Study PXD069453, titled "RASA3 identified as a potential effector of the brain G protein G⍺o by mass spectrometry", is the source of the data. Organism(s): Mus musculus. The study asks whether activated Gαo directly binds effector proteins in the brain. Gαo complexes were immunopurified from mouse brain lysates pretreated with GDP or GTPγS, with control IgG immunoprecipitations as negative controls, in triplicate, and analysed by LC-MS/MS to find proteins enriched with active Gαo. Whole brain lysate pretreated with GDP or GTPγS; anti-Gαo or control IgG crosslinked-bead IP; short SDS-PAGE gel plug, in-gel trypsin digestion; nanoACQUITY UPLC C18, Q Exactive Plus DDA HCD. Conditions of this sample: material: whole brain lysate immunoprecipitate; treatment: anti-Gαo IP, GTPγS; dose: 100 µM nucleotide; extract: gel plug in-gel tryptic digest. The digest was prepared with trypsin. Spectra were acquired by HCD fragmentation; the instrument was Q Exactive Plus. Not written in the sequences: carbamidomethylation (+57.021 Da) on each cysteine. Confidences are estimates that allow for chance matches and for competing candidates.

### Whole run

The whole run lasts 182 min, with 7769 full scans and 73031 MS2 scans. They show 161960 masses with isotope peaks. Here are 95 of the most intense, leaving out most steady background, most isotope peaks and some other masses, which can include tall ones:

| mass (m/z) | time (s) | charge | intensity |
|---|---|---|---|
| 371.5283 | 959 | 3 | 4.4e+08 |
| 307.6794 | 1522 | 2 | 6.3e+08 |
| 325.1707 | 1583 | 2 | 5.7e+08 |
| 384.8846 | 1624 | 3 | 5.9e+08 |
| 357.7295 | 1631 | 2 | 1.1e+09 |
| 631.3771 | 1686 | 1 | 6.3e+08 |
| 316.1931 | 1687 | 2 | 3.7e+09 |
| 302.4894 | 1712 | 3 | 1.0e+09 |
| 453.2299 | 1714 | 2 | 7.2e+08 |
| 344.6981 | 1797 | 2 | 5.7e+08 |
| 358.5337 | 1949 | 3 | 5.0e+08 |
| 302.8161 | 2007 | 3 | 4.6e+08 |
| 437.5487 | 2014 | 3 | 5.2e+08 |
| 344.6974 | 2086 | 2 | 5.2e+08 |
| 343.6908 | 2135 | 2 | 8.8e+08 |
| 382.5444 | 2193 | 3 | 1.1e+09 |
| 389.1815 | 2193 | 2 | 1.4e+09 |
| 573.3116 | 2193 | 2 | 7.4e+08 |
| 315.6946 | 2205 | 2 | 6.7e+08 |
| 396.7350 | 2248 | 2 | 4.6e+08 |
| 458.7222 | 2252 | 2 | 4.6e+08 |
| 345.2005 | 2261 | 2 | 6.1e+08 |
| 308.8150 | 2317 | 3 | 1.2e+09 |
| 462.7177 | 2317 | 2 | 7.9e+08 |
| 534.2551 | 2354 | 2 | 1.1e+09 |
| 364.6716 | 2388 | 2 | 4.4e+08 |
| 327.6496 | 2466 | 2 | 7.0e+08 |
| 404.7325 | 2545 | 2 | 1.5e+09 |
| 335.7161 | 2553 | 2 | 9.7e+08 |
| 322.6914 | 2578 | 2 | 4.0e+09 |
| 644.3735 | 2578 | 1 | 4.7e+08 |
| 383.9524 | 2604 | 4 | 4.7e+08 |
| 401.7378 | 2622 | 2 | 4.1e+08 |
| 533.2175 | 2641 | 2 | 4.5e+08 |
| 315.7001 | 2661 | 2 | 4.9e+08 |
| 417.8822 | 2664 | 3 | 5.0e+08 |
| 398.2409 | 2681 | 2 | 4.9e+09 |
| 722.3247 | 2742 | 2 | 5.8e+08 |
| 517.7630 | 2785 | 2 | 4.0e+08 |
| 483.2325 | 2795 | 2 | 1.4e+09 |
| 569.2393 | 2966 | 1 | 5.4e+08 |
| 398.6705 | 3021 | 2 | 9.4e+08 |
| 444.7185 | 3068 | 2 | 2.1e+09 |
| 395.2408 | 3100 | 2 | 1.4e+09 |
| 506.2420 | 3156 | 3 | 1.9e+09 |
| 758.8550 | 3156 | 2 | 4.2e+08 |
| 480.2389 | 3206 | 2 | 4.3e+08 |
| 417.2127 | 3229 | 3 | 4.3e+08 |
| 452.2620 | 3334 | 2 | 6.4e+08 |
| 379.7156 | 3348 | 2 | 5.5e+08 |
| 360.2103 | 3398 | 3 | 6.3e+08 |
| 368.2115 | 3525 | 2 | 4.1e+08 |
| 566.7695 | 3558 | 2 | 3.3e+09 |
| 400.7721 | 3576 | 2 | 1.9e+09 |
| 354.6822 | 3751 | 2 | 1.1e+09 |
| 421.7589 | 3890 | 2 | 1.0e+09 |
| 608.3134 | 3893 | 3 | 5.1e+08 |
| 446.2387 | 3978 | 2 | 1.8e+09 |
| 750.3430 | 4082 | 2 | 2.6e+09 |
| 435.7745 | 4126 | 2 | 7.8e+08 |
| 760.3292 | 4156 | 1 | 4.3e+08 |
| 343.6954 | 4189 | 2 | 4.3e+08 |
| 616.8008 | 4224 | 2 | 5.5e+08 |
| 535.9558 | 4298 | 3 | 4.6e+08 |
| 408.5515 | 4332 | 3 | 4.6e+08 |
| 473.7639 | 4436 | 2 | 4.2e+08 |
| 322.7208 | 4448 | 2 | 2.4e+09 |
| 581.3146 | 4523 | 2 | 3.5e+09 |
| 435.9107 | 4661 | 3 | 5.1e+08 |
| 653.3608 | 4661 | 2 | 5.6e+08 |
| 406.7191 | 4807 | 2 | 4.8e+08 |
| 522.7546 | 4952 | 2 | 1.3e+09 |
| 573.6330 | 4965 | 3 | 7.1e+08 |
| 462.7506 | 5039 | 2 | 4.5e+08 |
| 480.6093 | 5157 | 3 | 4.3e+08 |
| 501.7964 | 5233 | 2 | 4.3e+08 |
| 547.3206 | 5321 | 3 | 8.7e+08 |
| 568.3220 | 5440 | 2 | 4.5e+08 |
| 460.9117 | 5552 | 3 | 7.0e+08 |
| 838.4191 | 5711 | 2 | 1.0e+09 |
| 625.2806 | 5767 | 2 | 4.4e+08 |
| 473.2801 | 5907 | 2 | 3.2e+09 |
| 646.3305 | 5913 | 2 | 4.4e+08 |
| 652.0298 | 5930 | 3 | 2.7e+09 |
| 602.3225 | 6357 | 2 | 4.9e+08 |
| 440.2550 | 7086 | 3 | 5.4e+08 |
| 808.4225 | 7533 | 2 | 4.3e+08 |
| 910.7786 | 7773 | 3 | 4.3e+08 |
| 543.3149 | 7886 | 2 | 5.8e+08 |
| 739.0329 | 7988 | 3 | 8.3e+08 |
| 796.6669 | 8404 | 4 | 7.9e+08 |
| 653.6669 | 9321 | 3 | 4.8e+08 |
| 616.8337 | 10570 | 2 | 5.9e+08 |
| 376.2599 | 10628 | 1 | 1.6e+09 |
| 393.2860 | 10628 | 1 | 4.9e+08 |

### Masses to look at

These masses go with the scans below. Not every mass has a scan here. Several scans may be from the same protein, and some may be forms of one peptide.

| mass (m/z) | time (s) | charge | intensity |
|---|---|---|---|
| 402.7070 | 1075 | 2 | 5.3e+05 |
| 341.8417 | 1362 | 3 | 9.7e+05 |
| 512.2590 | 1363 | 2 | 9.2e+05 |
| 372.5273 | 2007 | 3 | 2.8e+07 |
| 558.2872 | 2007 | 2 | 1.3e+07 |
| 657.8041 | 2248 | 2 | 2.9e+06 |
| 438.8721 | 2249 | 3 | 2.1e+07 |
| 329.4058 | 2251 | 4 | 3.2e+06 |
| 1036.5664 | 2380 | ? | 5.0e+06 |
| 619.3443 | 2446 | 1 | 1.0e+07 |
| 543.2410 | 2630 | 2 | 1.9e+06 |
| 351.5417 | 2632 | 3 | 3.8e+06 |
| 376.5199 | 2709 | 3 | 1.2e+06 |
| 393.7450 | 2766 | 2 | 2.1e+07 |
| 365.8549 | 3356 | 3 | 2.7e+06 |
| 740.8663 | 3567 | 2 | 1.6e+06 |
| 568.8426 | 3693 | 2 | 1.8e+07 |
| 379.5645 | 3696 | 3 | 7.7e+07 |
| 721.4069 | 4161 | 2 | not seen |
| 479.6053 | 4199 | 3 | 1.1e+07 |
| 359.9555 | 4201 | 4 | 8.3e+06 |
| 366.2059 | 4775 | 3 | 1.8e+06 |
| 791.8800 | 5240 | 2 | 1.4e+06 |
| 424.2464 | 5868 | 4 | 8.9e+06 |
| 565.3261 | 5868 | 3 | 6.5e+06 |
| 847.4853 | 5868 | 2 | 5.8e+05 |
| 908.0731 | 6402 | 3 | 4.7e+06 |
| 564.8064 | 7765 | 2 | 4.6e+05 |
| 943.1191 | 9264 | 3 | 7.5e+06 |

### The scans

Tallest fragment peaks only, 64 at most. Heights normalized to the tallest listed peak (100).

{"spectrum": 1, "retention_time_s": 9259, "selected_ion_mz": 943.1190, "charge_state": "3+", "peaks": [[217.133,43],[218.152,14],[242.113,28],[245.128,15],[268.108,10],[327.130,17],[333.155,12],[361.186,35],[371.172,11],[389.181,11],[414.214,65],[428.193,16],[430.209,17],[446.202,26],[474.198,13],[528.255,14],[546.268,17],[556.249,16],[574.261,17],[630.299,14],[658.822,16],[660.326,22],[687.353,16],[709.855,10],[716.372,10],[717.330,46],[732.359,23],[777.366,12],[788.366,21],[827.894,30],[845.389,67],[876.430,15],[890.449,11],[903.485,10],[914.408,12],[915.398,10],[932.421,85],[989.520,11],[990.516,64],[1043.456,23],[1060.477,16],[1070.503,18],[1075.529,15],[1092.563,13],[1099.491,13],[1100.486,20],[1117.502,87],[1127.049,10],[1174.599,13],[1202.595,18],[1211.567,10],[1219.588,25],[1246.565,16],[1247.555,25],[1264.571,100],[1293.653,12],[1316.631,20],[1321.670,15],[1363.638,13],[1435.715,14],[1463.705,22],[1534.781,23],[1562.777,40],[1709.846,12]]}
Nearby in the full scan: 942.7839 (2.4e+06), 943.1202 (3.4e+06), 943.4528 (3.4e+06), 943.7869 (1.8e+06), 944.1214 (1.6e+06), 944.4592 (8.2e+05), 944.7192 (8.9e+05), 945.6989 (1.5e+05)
Rank 1: SGPFGQLFRPDNFIFGQTGAGNNWAK picked at isotope +1 (prob. 0.80); or none of these (prob. 0.20)
Source protein: Tubulin beta-6 chain (Tubb6, Q922F4), if the peptide is right
Marked peaks: {"218.152": "y2", "242.113": "b3", "327.130": "internal PDN", "333.155": "internal FGQ", "361.186": "a4", "371.172": "b4-H2O", "389.181": "b4", "428.193": "b5-H2O", "430.209": "internal PFGQ", "446.202": "b5", "474.198": "internal PDNF", "546.268": "a6", "556.249": "b6-H2O", "574.261": "b6", "658.822": "b12++", "687.353": "b7", "732.359": "b13++", "990.516": "b9", "1127.049": "y20++", "1174.599": "a11", "1202.595": "b11", "1219.588": "y22++", "1316.631": "b12", "1435.715": "a13", "1463.705": "b13"}

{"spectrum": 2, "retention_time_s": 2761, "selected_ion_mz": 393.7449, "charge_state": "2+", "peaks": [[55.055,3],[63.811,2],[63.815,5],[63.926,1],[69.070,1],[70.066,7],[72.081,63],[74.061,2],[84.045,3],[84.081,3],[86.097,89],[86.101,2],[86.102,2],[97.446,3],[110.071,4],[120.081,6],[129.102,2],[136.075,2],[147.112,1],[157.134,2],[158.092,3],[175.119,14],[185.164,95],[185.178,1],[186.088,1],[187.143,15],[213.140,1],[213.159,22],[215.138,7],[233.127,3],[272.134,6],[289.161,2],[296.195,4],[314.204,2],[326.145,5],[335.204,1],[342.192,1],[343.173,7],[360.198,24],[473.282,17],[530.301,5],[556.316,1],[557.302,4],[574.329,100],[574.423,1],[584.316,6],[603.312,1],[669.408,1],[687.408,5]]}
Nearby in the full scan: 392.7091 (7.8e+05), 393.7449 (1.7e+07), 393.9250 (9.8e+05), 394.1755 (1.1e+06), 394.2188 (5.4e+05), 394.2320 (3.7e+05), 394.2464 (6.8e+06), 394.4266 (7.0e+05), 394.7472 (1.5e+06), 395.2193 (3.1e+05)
Rank 1: VITIANR (prob. 0.99)
Source protein: Dihydropyrimidinase-related protein 5 (Dpysl5, Q9EQF6)
Marked peaks: {"72.081": "imm(V)", "74.061": "imm(T)", "86.097": "imm(L/I)", "158.092": "y1-NH3", "175.119": "y1", "185.164": "a2", "186.088": "internal AN", "187.143": "internal IT-CO", "213.159": "b2", "215.138": "internal IT", "272.134": "y2-NH3", "289.161": "y2", "296.195": "b3-H2O", "314.204": "b3", "335.204": "y6-H2O++", "343.173": "y3-NH3", "360.198": "y3", "473.282": "y4", "556.316": "y5-H2O", "557.302": "y5-NH3", "574.329": "y5", "669.408": "y6-H2O", "687.408": "y6"}

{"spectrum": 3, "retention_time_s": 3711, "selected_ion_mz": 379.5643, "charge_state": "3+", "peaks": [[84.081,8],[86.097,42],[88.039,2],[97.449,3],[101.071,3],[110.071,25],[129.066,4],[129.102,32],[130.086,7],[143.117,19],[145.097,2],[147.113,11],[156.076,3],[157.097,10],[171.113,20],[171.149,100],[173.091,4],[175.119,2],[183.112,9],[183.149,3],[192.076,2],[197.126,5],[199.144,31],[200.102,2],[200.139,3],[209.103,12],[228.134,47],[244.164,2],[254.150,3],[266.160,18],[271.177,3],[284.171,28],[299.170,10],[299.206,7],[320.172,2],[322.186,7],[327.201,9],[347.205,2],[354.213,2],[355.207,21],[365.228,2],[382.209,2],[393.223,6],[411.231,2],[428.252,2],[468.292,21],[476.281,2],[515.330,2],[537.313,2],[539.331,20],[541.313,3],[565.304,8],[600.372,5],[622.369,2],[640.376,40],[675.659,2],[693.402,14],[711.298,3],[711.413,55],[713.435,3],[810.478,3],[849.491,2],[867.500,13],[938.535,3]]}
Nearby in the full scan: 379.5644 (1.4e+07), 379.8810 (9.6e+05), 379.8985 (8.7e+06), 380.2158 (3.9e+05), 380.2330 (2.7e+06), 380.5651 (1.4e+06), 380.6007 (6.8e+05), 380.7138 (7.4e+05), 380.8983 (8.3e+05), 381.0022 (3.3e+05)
Rank 1: VVAGVATALAHK (prob. 0.99)
Source protein: Hemoglobin subunit beta-1 (Hbb-b1, P02088) (or a close relative)
Marked peaks: {"84.081": "imm(K-NH3)", "86.097": "imm(L/I)", "101.071": "internal AG-CO", "110.071": "imm(H)", "129.066": "internal AG", "129.102": "y1-H2O", "130.086": "y1-NH3", "143.117": "internal VA-CO", "145.097": "internal AT-CO", "147.113": "y1", "157.097": "internal GV", "171.113": "internal VA", "171.149": "a2", "173.091": "internal AT", "199.144": "b2", "209.103": "internal AH", "228.134": "internal VAG", "266.160": "y2-H2O", "284.171": "y2", "299.170": "internal AGVA", "299.206": "a4", "322.186": "internal LAH", "327.201": "b4", "347.205": "y7-H2O++", "355.207": "y3", "393.223": "internal ALAH", "468.292": "y4", "539.331": "y5", "622.369": "y6-H2O", "640.376": "y6", "693.402": "y7-H2O", "711.413": "y7", "810.478": "y8", "849.491": "y9-H2O", "867.500": "y9", "938.535": "y10"}

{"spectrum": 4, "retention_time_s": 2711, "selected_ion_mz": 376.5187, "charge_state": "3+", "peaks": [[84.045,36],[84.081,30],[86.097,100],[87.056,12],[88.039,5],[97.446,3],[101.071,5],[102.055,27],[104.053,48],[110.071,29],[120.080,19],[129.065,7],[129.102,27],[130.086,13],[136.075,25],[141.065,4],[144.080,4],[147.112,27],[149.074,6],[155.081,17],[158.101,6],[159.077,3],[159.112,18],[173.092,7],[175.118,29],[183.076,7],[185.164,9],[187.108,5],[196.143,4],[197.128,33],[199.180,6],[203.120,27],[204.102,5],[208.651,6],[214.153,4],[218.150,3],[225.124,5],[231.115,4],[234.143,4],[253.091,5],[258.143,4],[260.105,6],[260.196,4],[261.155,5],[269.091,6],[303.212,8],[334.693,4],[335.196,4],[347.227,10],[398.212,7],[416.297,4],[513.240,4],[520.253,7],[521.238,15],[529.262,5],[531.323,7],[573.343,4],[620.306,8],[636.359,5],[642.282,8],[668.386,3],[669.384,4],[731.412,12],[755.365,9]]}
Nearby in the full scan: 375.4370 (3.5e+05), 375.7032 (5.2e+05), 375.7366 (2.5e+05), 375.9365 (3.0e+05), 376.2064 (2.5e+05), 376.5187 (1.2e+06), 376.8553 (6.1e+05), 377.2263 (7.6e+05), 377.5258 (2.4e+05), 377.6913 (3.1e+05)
Rank 1: MQILEDHNK (prob. 0.90)
Source protein: Dystrophin (Dmd, P11531) (or a close relative)
Marked peaks: {"84.045": "imm(E-H2O)", "84.081": "imm(K-NH3)", "86.097": "imm(L/I)", "87.056": "imm(N)", "88.039": "imm(D)", "101.071": "imm(Q)", "102.055": "imm(E)", "104.053": "imm(M)", "110.071": "imm(H)", "129.102": "y1-H2O", "130.086": "y1-NH3", "147.112": "y1", "260.105": "b2", "261.155": "y2", "398.212": "y3", "513.240": "y4", "642.282": "y5", "755.365": "y6"}

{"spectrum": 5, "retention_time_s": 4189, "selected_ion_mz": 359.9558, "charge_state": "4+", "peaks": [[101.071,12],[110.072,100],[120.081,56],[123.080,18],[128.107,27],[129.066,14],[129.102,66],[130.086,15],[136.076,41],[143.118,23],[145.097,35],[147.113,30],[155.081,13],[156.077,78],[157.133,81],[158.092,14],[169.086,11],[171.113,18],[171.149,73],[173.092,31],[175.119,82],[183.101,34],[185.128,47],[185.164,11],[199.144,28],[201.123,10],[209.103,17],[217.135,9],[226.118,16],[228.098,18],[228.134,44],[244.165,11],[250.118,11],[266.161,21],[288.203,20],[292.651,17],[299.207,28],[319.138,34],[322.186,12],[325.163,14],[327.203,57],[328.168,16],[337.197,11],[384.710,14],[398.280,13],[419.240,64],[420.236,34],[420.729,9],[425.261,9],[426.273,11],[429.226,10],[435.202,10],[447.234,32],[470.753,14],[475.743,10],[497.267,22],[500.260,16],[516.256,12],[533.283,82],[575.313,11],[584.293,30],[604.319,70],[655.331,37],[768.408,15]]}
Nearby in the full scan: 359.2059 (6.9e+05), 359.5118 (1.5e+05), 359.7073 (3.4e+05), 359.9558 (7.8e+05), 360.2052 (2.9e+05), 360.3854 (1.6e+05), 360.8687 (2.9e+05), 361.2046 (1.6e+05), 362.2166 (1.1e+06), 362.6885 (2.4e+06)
Relative to scan 3, the neutral mass is about 300.12 Da heavier. Recurring here: that scan's b2 and b4. Shifted by that mass: that scan's y1 to 447.234 (y3 here), y2 to 584.293 (y4 here), y3 to 655.331 (y5 here), y4 to 768.408 (y6 here).
Rank 1: VVAGVATALAHKYH (prob. 0.99)
Source protein: Hemoglobin subunit beta-1 (Hbb-b1, P02088) (or a close relative)
Marked peaks: {"110.072": "imm(H)", "136.076": "imm(Y)", "156.077": "y1", "171.149": "a2", "199.144": "b2", "228.134": "internal VAG", "292.651": "y4++", "299.207": "a4", "319.138": "y2", "322.186": "internal LAH", "327.203": "b4", "328.168": "y5++", "337.197": "internal AHK", "384.710": "y6++", "426.273": "b5", "429.226": "y3-H2O", "447.234": "y3", "470.753": "y8++", "497.267": "y9-H2O++", "500.260": "internal AHKY", "575.313": "y11-H2O++", "584.293": "y4", "655.331": "y5", "768.408": "y6"}

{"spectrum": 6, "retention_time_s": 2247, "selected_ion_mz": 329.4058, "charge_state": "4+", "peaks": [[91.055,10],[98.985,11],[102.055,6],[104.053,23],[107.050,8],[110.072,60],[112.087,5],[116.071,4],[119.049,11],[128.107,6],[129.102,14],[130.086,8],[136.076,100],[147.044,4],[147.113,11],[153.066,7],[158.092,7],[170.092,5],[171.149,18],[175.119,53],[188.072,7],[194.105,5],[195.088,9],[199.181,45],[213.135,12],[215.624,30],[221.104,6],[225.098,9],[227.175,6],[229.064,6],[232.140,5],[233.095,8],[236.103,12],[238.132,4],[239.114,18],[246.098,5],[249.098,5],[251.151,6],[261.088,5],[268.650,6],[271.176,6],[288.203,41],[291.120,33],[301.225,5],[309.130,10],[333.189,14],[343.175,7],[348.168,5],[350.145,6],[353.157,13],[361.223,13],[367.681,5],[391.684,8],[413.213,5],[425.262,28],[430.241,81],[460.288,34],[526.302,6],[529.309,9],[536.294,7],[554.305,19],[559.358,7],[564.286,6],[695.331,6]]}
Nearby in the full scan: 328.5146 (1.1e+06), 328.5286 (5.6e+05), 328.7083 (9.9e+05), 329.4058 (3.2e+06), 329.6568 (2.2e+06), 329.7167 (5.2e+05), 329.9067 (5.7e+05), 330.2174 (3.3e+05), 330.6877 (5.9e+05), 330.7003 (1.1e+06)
Rank 1: HTNYNMEHIR (prob. 0.99)
Source protein: Alpha-actinin-1 (Actn1, Q7TPR4)
Marked peaks: {"102.055": "imm(E)", "104.053": "imm(M)", "110.072": "imm(H)", "112.087": "imm(R-NH3)", "136.076": "imm(Y)", "158.092": "y1-NH3", "175.119": "y1", "213.135": "y3++", "221.104": "b2-H2O", "233.095": "internal ME-CO", "239.114": "b2", "251.151": "internal HI", "261.088": "internal ME", "268.650": "y4-H2O++", "271.176": "y2-NH3", "288.203": "y2", "343.175": "y5++", "353.157": "b3", "391.684": "y6-NH3++", "425.262": "y3", "536.294": "y4-H2O", "554.305": "y4"}

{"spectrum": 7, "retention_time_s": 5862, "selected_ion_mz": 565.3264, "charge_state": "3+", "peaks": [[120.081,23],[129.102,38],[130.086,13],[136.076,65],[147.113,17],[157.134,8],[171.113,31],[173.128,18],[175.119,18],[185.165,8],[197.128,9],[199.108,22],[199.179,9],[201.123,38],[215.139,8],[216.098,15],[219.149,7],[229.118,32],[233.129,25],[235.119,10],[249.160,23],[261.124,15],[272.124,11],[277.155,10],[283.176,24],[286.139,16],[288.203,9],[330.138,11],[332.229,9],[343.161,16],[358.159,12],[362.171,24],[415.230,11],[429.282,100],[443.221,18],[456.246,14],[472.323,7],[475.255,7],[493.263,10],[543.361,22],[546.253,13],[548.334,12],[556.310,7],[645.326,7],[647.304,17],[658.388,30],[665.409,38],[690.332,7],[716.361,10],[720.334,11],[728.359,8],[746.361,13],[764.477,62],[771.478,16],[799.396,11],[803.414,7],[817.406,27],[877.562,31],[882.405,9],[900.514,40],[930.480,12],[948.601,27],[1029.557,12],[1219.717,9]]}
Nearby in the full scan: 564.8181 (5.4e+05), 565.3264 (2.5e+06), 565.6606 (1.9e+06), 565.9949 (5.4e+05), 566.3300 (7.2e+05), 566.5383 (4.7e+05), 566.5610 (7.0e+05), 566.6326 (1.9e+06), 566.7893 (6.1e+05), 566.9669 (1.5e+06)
Rank 1: TPYLGDVAIVVHPGKK (prob. 0.99)
Source protein: Dihydropyrimidinase-related protein 5 (Dpysl5, Q9EQF6)
Marked peaks: {"129.102": "y1-H2O", "130.086": "y1-NH3", "136.076": "imm(Y)", "147.113": "y1", "171.113": "a2", "199.108": "b2", "233.129": "internal PY-CO", "235.119": "internal HP", "249.160": "internal YL-CO", "261.124": "internal PY", "272.124": "internal GDV", "277.155": "internal YL", "283.176": "internal PGK", "286.139": "internal LGD", "332.229": "y3", "343.161": "internal GDVA", "362.171": "b3", "429.282": "y4", "475.255": "b4", "546.253": "internal PYLGD", "645.326": "internal PYLGDV", "647.304": "b6", "658.388": "y13-NH3++", "665.409": "y6", "728.359": "b7-H2O", "764.477": "y7", "799.396": "b8-H2O", "817.406": "b8", "877.562": "y8", "948.601": "y9", "1029.557": "b10", "1219.717": "y12"}

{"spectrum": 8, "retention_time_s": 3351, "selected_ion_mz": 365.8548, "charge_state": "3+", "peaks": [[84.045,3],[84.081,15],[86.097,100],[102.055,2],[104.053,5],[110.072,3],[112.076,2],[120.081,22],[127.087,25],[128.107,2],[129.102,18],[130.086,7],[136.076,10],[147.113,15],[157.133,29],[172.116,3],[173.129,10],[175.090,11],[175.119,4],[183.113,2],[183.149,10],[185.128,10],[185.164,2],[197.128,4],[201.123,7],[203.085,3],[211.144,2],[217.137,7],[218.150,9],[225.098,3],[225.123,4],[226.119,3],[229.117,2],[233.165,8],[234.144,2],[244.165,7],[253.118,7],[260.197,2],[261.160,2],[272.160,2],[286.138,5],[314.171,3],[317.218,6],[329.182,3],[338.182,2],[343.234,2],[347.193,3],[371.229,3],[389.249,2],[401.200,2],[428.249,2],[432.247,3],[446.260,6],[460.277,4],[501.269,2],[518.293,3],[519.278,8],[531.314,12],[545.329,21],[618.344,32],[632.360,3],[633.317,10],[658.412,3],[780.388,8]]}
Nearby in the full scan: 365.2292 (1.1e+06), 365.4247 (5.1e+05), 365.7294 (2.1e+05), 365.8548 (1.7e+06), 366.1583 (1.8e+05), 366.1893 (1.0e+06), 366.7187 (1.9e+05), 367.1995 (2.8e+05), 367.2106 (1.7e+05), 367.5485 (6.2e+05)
Rank 1: AMLFDENKK (prob. 0.99)
Source protein: Serine/threonine-protein kinase MRCK beta (Cdc42bpb, Q7TT50)
Marked peaks: {"84.045": "imm(E-H2O)", "84.081": "imm(K-NH3)", "86.097": "imm(L/I)", "102.055": "imm(E)", "104.053": "imm(M)", "120.081": "imm(F)", "129.102": "y1-H2O", "130.086": "y1-NH3", "147.113": "y1", "175.090": "a2", "203.085": "b2", "389.249": "y3", "501.269": "y4-NH3", "518.293": "y4", "633.317": "y5", "780.388": "y6"}

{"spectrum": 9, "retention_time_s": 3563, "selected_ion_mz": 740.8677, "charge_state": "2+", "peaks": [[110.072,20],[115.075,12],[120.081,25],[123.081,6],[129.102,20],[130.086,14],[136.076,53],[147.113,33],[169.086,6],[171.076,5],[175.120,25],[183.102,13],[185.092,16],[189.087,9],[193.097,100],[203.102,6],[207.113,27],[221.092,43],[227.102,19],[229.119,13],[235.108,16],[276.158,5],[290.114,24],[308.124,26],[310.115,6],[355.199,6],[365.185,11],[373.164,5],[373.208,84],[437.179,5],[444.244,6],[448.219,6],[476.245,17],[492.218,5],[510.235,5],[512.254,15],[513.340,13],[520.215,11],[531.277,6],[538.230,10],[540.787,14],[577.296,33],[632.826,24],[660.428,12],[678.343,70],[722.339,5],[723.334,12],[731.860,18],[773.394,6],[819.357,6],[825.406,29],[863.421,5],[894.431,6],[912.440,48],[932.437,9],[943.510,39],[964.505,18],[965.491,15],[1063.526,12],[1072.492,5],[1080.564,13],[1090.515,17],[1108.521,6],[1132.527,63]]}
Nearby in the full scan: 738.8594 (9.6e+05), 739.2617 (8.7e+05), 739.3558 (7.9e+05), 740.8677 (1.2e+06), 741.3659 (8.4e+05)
Rank 1: ESPSHGLELSAPEK (prob. 0.99)
Source protein: Long-chain-fatty-acid--CoA ligase ACSBG1 (Acsbg1, Q99PU5)
Marked peaks: {"110.072": "imm(H)", "129.102": "y1-H2O", "130.086": "y1-NH3", "147.113": "y1", "189.087": "a2", "276.158": "y2", "355.199": "y3-H2O", "373.208": "y3", "444.244": "y4", "510.235": "b10-H2O++", "520.215": "b5-H2O", "531.277": "y5", "538.230": "b5", "540.787": "y10++", "632.826": "y12++", "731.860": "parent-H2O++", "773.394": "y7", "819.357": "b8-H2O", "932.437": "b9-H2O", "943.510": "y9", "1063.526": "y10-NH3", "1080.564": "y10", "1090.515": "b11-H2O", "1108.521": "b11"}

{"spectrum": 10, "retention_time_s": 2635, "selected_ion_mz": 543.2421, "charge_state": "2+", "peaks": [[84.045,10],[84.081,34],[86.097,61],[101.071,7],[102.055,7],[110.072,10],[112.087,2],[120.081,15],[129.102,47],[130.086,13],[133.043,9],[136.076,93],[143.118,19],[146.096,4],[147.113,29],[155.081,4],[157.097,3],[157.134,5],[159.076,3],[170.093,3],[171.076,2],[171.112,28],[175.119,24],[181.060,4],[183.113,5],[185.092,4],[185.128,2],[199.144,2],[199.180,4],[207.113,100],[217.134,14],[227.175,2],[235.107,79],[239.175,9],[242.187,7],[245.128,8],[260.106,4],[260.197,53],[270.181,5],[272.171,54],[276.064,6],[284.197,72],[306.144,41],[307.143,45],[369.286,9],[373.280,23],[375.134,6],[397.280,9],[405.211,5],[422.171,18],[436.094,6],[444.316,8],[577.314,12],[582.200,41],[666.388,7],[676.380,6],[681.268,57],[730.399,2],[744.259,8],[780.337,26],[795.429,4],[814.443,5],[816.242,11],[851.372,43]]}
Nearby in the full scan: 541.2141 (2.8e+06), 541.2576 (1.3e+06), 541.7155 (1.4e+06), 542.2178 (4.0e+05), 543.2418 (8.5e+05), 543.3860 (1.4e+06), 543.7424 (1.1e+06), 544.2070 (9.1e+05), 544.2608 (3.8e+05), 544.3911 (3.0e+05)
Rank 1: AYAVVCDCK (prob. 0.99)
Source protein: Serine/threonine-protein kinase MRCK beta (Cdc42bpb, Q7TT50)
Marked peaks: {"84.081": "imm(K-NH3)", "129.102": "y1-H2O", "130.086": "y1-NH3", "133.043": "imm(C(cam))", "136.076": "imm(Y)", "143.118": "internal AV-CO", "147.113": "y1", "171.112": "internal AV", "199.144": "internal VV", "207.113": "a2", "235.107": "b2", "260.106": "internal VC", "270.181": "internal AVV", "276.064": "internal CD", "306.144": "b3", "307.143": "y2", "375.134": "internal VCD", "405.211": "b4", "422.171": "y3", "436.094": "internal CDC", "582.200": "y4", "681.268": "y5", "780.337": "y6", "851.372": "y7"}

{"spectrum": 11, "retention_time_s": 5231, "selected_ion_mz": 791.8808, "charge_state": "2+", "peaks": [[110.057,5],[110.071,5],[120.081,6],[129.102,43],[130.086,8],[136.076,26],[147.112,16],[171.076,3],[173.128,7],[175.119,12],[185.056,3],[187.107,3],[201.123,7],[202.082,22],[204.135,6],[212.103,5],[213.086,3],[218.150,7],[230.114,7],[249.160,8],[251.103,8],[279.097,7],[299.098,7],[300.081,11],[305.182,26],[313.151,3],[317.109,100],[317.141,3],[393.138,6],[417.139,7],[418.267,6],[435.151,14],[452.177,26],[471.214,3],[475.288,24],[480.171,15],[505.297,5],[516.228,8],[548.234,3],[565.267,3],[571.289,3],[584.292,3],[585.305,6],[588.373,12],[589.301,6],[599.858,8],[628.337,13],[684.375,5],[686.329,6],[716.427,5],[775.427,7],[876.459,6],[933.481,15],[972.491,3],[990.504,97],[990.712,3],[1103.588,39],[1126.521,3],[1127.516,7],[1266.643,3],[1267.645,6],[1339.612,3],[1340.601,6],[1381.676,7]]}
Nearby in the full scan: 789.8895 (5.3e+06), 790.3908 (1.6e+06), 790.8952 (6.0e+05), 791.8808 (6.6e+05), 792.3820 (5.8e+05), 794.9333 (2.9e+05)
Rank 1: SNDYIGGCQLGISAK (prob. 0.99)
Source protein: Rabphilin-3A (Rph3a, P47708)
Marked peaks: {"129.102": "y1-H2O", "130.086": "y1-NH3", "136.076": "imm(Y)", "147.112": "y1", "185.056": "b2-NH3", "201.123": "y2-NH3", "202.082": "b2", "218.150": "y2", "251.103": "internal DY-CO", "279.097": "internal DY", "299.098": "b3-H2O", "300.081": "b3-NH3", "305.182": "y3", "317.109": "b3", "393.138": "internal NDY", "418.267": "y4", "452.177": "a4", "475.288": "y5", "480.171": "b4", "588.373": "y6", "716.427": "y7", "876.459": "y8", "933.481": "y9", "972.491": "y10-H2O", "990.504": "y10", "1103.588": "y11", "1266.643": "y12", "1381.676": "y13"}

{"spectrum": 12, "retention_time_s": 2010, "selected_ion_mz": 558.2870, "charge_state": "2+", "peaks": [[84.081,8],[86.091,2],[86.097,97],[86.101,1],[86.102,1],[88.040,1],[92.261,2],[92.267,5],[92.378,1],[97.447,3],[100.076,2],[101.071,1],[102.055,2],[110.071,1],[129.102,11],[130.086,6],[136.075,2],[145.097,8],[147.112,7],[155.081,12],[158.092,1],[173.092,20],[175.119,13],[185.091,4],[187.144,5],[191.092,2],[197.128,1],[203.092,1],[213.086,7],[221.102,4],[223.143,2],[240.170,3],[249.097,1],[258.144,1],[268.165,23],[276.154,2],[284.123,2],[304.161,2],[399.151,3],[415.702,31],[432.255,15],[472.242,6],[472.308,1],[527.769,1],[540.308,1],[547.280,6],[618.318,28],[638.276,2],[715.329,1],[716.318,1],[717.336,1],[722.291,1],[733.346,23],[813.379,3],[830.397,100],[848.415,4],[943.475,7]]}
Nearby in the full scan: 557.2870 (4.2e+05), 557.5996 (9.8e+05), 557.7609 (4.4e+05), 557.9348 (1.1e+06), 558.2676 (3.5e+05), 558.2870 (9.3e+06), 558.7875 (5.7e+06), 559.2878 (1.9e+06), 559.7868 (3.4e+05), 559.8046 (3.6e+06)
Rank 1: ATLPDADKER (prob. 0.99)
Source protein: Alpha-actinin-1 (Actn1, Q7TPR4)
Marked peaks: {"84.081": "imm(K-NH3)", "86.097": "imm(L/I)", "88.040": "imm(D)", "102.055": "imm(E)", "145.097": "a2", "155.081": "b2-H2O", "158.092": "y1-NH3", "173.092": "b2", "175.119": "y1", "185.091": "internal PD-CO", "213.086": "internal PD", "258.144": "internal KE", "268.165": "b3-H2O", "284.123": "internal PDA", "304.161": "y2", "399.151": "internal PDAD", "415.702": "y7++", "432.255": "y3", "472.242": "y8++", "547.280": "y4", "618.318": "y5", "715.329": "y6-H2O", "716.318": "y6-NH3", "733.346": "y6", "830.397": "y7", "943.475": "y8"}

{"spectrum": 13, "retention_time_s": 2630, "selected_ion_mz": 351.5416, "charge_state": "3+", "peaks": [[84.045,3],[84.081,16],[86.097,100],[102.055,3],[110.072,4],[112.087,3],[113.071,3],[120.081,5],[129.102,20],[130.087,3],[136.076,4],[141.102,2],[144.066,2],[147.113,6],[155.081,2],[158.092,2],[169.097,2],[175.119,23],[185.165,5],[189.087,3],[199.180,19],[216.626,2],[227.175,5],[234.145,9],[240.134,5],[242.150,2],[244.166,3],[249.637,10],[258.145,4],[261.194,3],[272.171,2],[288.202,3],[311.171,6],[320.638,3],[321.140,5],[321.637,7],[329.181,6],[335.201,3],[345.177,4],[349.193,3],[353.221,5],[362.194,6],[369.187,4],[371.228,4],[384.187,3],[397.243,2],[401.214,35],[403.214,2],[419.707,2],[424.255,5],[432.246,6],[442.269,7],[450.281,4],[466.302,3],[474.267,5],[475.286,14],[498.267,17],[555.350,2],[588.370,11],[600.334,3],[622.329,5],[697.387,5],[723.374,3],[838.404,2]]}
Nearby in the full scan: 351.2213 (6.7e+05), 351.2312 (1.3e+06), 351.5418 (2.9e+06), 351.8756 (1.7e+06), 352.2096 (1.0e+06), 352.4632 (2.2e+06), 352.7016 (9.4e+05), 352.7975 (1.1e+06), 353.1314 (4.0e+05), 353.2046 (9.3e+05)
Rank 1: unidentified

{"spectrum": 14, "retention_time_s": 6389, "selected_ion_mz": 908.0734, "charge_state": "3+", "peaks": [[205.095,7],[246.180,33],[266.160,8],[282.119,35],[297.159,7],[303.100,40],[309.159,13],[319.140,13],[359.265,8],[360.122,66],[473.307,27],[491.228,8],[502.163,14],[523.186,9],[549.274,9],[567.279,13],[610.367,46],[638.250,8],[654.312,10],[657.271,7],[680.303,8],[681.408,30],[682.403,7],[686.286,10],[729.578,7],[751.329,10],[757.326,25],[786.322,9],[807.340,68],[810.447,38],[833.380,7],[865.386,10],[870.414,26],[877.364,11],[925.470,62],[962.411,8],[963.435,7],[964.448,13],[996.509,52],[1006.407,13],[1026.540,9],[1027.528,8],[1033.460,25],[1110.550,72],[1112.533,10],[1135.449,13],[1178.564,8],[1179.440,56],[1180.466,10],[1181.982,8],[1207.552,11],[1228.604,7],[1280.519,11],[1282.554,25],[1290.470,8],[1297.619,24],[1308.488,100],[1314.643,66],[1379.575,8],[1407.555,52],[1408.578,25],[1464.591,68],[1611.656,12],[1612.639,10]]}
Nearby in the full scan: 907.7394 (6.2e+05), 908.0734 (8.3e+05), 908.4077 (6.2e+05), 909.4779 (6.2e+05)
Rank 1: (+43.01)-MEGYQRPCDEVGFNADEAHNIVK (prob. 0.70); or none of these (prob. 0.30)
Source protein: Dynein light chain Tctex-type 3 (Dynlt3, P56387), if the peptide is right
Marked peaks: {"246.180": "y2", "319.140": "internal GFN", "359.265": "y3", "473.307": "y4", "502.163": "internal PCDE", "610.367": "y5", "681.408": "y6", "810.447": "y7", "925.470": "y8", "996.509": "y9", "1110.550": "y10", "1297.619": "y12-NH3", "1314.643": "y12", "1408.578": "b11", "1612.639": "b13"}

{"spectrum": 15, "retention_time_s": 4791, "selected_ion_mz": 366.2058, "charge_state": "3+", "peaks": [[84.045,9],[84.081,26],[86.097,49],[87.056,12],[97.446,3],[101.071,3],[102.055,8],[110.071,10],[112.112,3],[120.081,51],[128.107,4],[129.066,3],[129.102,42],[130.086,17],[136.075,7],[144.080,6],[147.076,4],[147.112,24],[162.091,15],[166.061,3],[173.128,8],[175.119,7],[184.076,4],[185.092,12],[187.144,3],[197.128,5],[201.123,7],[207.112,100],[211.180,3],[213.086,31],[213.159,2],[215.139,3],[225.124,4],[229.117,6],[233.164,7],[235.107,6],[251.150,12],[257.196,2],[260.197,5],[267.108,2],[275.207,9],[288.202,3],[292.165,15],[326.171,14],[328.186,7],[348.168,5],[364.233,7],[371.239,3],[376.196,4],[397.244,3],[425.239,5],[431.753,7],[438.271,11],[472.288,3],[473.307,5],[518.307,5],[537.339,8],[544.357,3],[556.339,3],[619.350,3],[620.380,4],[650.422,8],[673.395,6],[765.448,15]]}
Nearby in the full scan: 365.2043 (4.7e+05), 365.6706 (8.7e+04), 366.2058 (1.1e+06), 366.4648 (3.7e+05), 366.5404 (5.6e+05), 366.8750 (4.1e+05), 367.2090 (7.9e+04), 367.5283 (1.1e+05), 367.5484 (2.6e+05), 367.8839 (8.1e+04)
Rank 1: SFPDIVYKK (prob. 0.99)
Source protein: Dihydropyrimidinase-related protein 5 (Dpysl5, Q9EQF6)
Marked peaks: {"84.081": "imm(K-NH3)", "86.097": "imm(L/I)", "120.081": "imm(F)", "129.102": "y1-H2O", "130.086": "y1-NH3", "136.075": "imm(Y)", "147.112": "y1", "185.092": "internal PD-CO", "201.123": "internal DI-CO", "207.112": "a2", "213.086": "internal PD", "213.159": "internal IV", "229.117": "internal DI", "235.107": "b2", "257.196": "y2-H2O", "275.207": "y2", "292.165": "internal YK", "326.171": "internal PDI", "328.186": "internal DIV", "425.239": "internal PDIV", "431.753": "y7++", "438.271": "y3", "537.339": "y4", "650.422": "y5", "765.448": "y6"}

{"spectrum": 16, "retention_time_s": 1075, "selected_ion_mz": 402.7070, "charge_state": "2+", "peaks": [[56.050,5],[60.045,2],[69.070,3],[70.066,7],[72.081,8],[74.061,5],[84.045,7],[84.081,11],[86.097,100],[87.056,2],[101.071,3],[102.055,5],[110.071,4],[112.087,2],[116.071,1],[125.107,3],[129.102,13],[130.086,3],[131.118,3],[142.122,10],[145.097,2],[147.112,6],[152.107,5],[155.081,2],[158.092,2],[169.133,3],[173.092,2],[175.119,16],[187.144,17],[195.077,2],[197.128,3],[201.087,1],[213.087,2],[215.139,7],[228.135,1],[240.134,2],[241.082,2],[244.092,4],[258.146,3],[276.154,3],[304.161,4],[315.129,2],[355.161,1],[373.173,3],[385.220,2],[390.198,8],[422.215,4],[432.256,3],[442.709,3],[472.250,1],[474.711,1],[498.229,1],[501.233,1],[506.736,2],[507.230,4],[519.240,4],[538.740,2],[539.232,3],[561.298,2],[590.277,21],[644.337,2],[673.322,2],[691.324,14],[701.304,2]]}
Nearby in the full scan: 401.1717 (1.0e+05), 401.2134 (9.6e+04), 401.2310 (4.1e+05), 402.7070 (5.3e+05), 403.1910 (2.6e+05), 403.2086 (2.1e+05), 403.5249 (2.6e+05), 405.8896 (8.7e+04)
Rank 1: LTAENEK (prob. 0.99)
Source protein: Serine/threonine-protein kinase MRCK beta (Cdc42bpb, Q7TT50) (or a close relative)
Marked peaks: {"74.061": "imm(T)", "84.045": "imm(E-H2O)", "84.081": "imm(K-NH3)", "86.097": "imm(L/I)", "87.056": "imm(N)", "102.055": "imm(E)", "129.102": "y1-H2O", "130.086": "y1-NH3", "145.097": "internal TA-CO", "147.112": "y1", "155.081": "internal TA-H2O", "173.092": "internal TA", "187.144": "a2", "197.128": "b2-H2O", "201.087": "internal AE", "215.139": "b2", "244.092": "internal EN", "258.146": "y2-H2O", "276.154": "y2", "315.129": "internal AEN", "373.173": "y3-NH3", "390.198": "y3", "501.233": "y4-H2O", "519.240": "y4", "590.277": "y5", "691.324": "y6"}

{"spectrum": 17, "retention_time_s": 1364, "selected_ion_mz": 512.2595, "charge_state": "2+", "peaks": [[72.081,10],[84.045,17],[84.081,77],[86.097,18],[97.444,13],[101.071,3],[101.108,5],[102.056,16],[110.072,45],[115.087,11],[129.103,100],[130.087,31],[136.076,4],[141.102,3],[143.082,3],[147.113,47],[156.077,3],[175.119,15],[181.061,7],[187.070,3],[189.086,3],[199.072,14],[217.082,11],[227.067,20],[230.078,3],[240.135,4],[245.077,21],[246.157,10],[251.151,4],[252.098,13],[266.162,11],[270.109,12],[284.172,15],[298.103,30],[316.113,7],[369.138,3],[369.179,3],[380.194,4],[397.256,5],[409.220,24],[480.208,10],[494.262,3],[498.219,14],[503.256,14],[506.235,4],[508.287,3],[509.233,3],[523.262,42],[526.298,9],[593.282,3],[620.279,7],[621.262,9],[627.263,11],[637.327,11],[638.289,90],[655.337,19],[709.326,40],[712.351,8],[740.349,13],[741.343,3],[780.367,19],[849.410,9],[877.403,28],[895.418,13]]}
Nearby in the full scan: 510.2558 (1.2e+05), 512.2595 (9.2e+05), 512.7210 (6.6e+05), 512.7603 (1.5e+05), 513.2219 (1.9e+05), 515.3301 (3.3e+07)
Rank 1: (-17.03)-QEKEELHK (prob. 0.99)
Source protein: Serine/threonine-protein kinase MRCK beta (Cdc42bpb, Q7TT50)
Marked peaks: {"84.045": "a1", "84.081": "imm(K-NH3)", "86.097": "imm(L/I)", "101.071": "imm(Q)", "101.108": "imm(K)", "102.056": "imm(E)", "110.072": "imm(H)", "129.103": "y1-H2O", "130.087": "y1-NH3", "147.113": "y1", "266.162": "y2-H2O", "284.172": "y2", "369.179": "b3", "380.194": "internal ELH", "397.256": "y3", "480.208": "b4-H2O", "498.219": "b4", "503.256": "parent-H2O++", "508.287": "y4-H2O", "509.233": "internal EELH", "526.298": "y4", "627.263": "b5", "637.327": "y5-H2O", "655.337": "y5", "712.351": "a6", "740.349": "b6", "849.410": "a7", "877.403": "b7"}

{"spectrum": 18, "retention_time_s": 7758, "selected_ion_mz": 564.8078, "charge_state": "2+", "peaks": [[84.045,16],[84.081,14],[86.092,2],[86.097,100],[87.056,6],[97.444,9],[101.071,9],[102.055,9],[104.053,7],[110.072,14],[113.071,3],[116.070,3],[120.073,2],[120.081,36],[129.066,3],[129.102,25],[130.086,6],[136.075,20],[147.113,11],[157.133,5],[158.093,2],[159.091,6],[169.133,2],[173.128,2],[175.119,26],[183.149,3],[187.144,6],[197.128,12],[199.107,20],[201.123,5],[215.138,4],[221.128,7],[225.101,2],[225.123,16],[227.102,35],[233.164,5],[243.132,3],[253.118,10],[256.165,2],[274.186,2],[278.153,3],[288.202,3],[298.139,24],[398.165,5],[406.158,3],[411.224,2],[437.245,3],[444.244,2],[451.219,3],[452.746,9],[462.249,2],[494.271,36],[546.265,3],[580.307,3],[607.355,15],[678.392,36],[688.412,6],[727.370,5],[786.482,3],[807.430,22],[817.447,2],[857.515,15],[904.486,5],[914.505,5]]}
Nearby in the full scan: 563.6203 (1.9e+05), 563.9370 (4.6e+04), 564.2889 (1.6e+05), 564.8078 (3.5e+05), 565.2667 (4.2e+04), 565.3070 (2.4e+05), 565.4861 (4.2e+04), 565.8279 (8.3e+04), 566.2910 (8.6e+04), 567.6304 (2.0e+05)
Rank 1: (-17.03)-QIPEALGYVR (prob. 0.99)
Source protein: Tetratricopeptide repeat protein 7B (Ttc7b, E9Q6P5)
Marked peaks: {"84.045": "a1", "86.097": "imm(L/I)", "101.071": "imm(Q)", "102.055": "imm(E)", "136.075": "imm(Y)", "158.093": "y1-NH3", "175.119": "y1", "197.128": "a2", "199.107": "internal PE-CO", "225.123": "b2", "227.102": "internal PE", "274.186": "y2", "298.139": "internal PEA", "411.224": "internal IPEA", "437.245": "y3", "451.219": "b4", "452.746": "y8++", "494.271": "y4", "607.355": "y5", "678.392": "y6", "807.430": "y7", "904.486": "y8"}

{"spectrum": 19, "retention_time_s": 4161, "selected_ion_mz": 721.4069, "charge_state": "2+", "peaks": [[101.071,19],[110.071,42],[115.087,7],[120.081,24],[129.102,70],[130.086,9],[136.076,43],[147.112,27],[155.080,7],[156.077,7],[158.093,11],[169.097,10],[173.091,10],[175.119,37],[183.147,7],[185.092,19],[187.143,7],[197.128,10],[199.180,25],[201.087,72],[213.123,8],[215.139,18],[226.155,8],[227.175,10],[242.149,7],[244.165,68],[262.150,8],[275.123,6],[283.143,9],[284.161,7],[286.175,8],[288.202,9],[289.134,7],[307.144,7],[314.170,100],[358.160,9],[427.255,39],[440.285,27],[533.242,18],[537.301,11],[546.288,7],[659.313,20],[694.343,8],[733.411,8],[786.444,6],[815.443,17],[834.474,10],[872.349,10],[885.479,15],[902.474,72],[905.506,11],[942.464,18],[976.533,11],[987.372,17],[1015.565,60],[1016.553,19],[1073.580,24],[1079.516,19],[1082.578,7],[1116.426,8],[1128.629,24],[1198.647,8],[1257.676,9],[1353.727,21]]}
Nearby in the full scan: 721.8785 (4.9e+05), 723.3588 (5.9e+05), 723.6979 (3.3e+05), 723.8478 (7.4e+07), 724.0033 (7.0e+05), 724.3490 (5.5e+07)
Rank 1: AEILLSSCKPVPK (prob. 0.99)
Source protein: Nexilin (Nexn, A0A0G2JEX1)
Marked peaks: {"129.102": "y1-H2O", "130.086": "y1-NH3", "147.112": "y1", "173.091": "a2", "197.128": "internal PV", "199.180": "internal IL-CO", "201.087": "b2", "226.155": "y2-H2O", "227.175": "internal IL", "244.165": "y2", "286.175": "a3", "289.134": "internal CK", "314.170": "b3", "427.255": "b4", "440.285": "y4", "815.443": "y7", "902.474": "y8", "1015.565": "y9", "1198.647": "b11"}

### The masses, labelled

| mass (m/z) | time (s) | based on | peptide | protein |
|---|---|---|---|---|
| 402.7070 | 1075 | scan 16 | LTAENEK | Cdc42bpb (or a close relative) |
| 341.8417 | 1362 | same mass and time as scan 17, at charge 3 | (-17.03)-QEKEELHK | Cdc42bpb |
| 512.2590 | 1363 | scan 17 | (-17.03)-QEKEELHK | Cdc42bpb |
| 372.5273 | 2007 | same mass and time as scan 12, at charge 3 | ATLPDADKER | Actn1 |
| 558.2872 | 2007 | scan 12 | ATLPDADKER | Actn1 |
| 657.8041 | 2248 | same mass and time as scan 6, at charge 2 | HTNYNMEHIR | Actn1 |
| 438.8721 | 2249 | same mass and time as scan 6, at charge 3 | HTNYNMEHIR | Actn1 |
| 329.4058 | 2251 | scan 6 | HTNYNMEHIR | Actn1 |
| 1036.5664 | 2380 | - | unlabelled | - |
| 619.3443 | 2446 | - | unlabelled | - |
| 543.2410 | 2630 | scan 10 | AYAVVCDCK | Cdc42bpb |
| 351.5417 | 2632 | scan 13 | unlabelled | - |
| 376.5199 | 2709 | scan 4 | MQILEDHNK | Dmd (or a close relative) |
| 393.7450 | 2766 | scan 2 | VITIANR | Dpysl5 |
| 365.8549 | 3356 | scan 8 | AMLFDENKK | Cdc42bpb |
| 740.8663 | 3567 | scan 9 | ESPSHGLELSAPEK | Acsbg1 |
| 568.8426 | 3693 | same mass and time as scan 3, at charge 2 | VVAGVATALAHK | Hbb-b1 (or a close relative) |
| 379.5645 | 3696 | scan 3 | VVAGVATALAHK | Hbb-b1 (or a close relative) |
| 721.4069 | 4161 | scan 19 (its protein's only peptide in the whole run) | AEILLSSCKPVPK | Nexn (rests on one peptide) |
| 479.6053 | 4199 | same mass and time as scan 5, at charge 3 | VVAGVATALAHKYH | Hbb-b1 (or a close relative) |
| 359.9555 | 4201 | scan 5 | VVAGVATALAHKYH | Hbb-b1 (or a close relative) |
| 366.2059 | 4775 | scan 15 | SFPDIVYKK | Dpysl5 |
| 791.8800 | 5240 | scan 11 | SNDYIGGCQLGISAK | Rph3a |
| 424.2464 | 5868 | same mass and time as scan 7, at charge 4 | TPYLGDVAIVVHPGKK | Dpysl5 |
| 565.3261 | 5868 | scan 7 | TPYLGDVAIVVHPGKK | Dpysl5 |
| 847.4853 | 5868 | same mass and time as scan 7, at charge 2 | TPYLGDVAIVVHPGKK | Dpysl5 |
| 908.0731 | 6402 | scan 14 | (+43.01)-MEGYQRPCDEVGFNADEAHNIVK (uncertain) | Dynlt3, if the peptide is right |
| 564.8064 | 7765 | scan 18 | (-17.03)-QIPEALGYVR | Ttc7b |
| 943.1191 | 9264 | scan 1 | SGPFGQLFRPDNFIFGQTGAGNNWAK picked at isotope +1 (uncertain) | Tubb6, if the peptide is right |

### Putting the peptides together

- Scans 2, 7 and 15: 3 peptides of Dihydropyrimidinase-related protein 5 (Dpysl5, Q9EQF6). These scans cover residues 232-238, 466-474 and 490-505 of its 564 residues.
- Scans 3 and 5: 2 peptides of Hemoglobin subunit beta-1 (Hbb-b1, P02088). These scans cover residues 134-147 of its 147 residues. Each could also come from a close relative.
- Scans 6 and 12: 2 peptides of Alpha-actinin-1 (Actn1, Q7TPR4). These scans cover residues 556-565 and 705-714 of its 892 residues.
- Scans 8, 10, 16 and 17: 4 peptides of Serine/threonine-protein kinase MRCK beta (Cdc42bpb, Q7TT50). These scans cover residues 540-547, 767-782 and 1118-1126 of its 1713 residues. 1 of the peptides could also come from a close relative.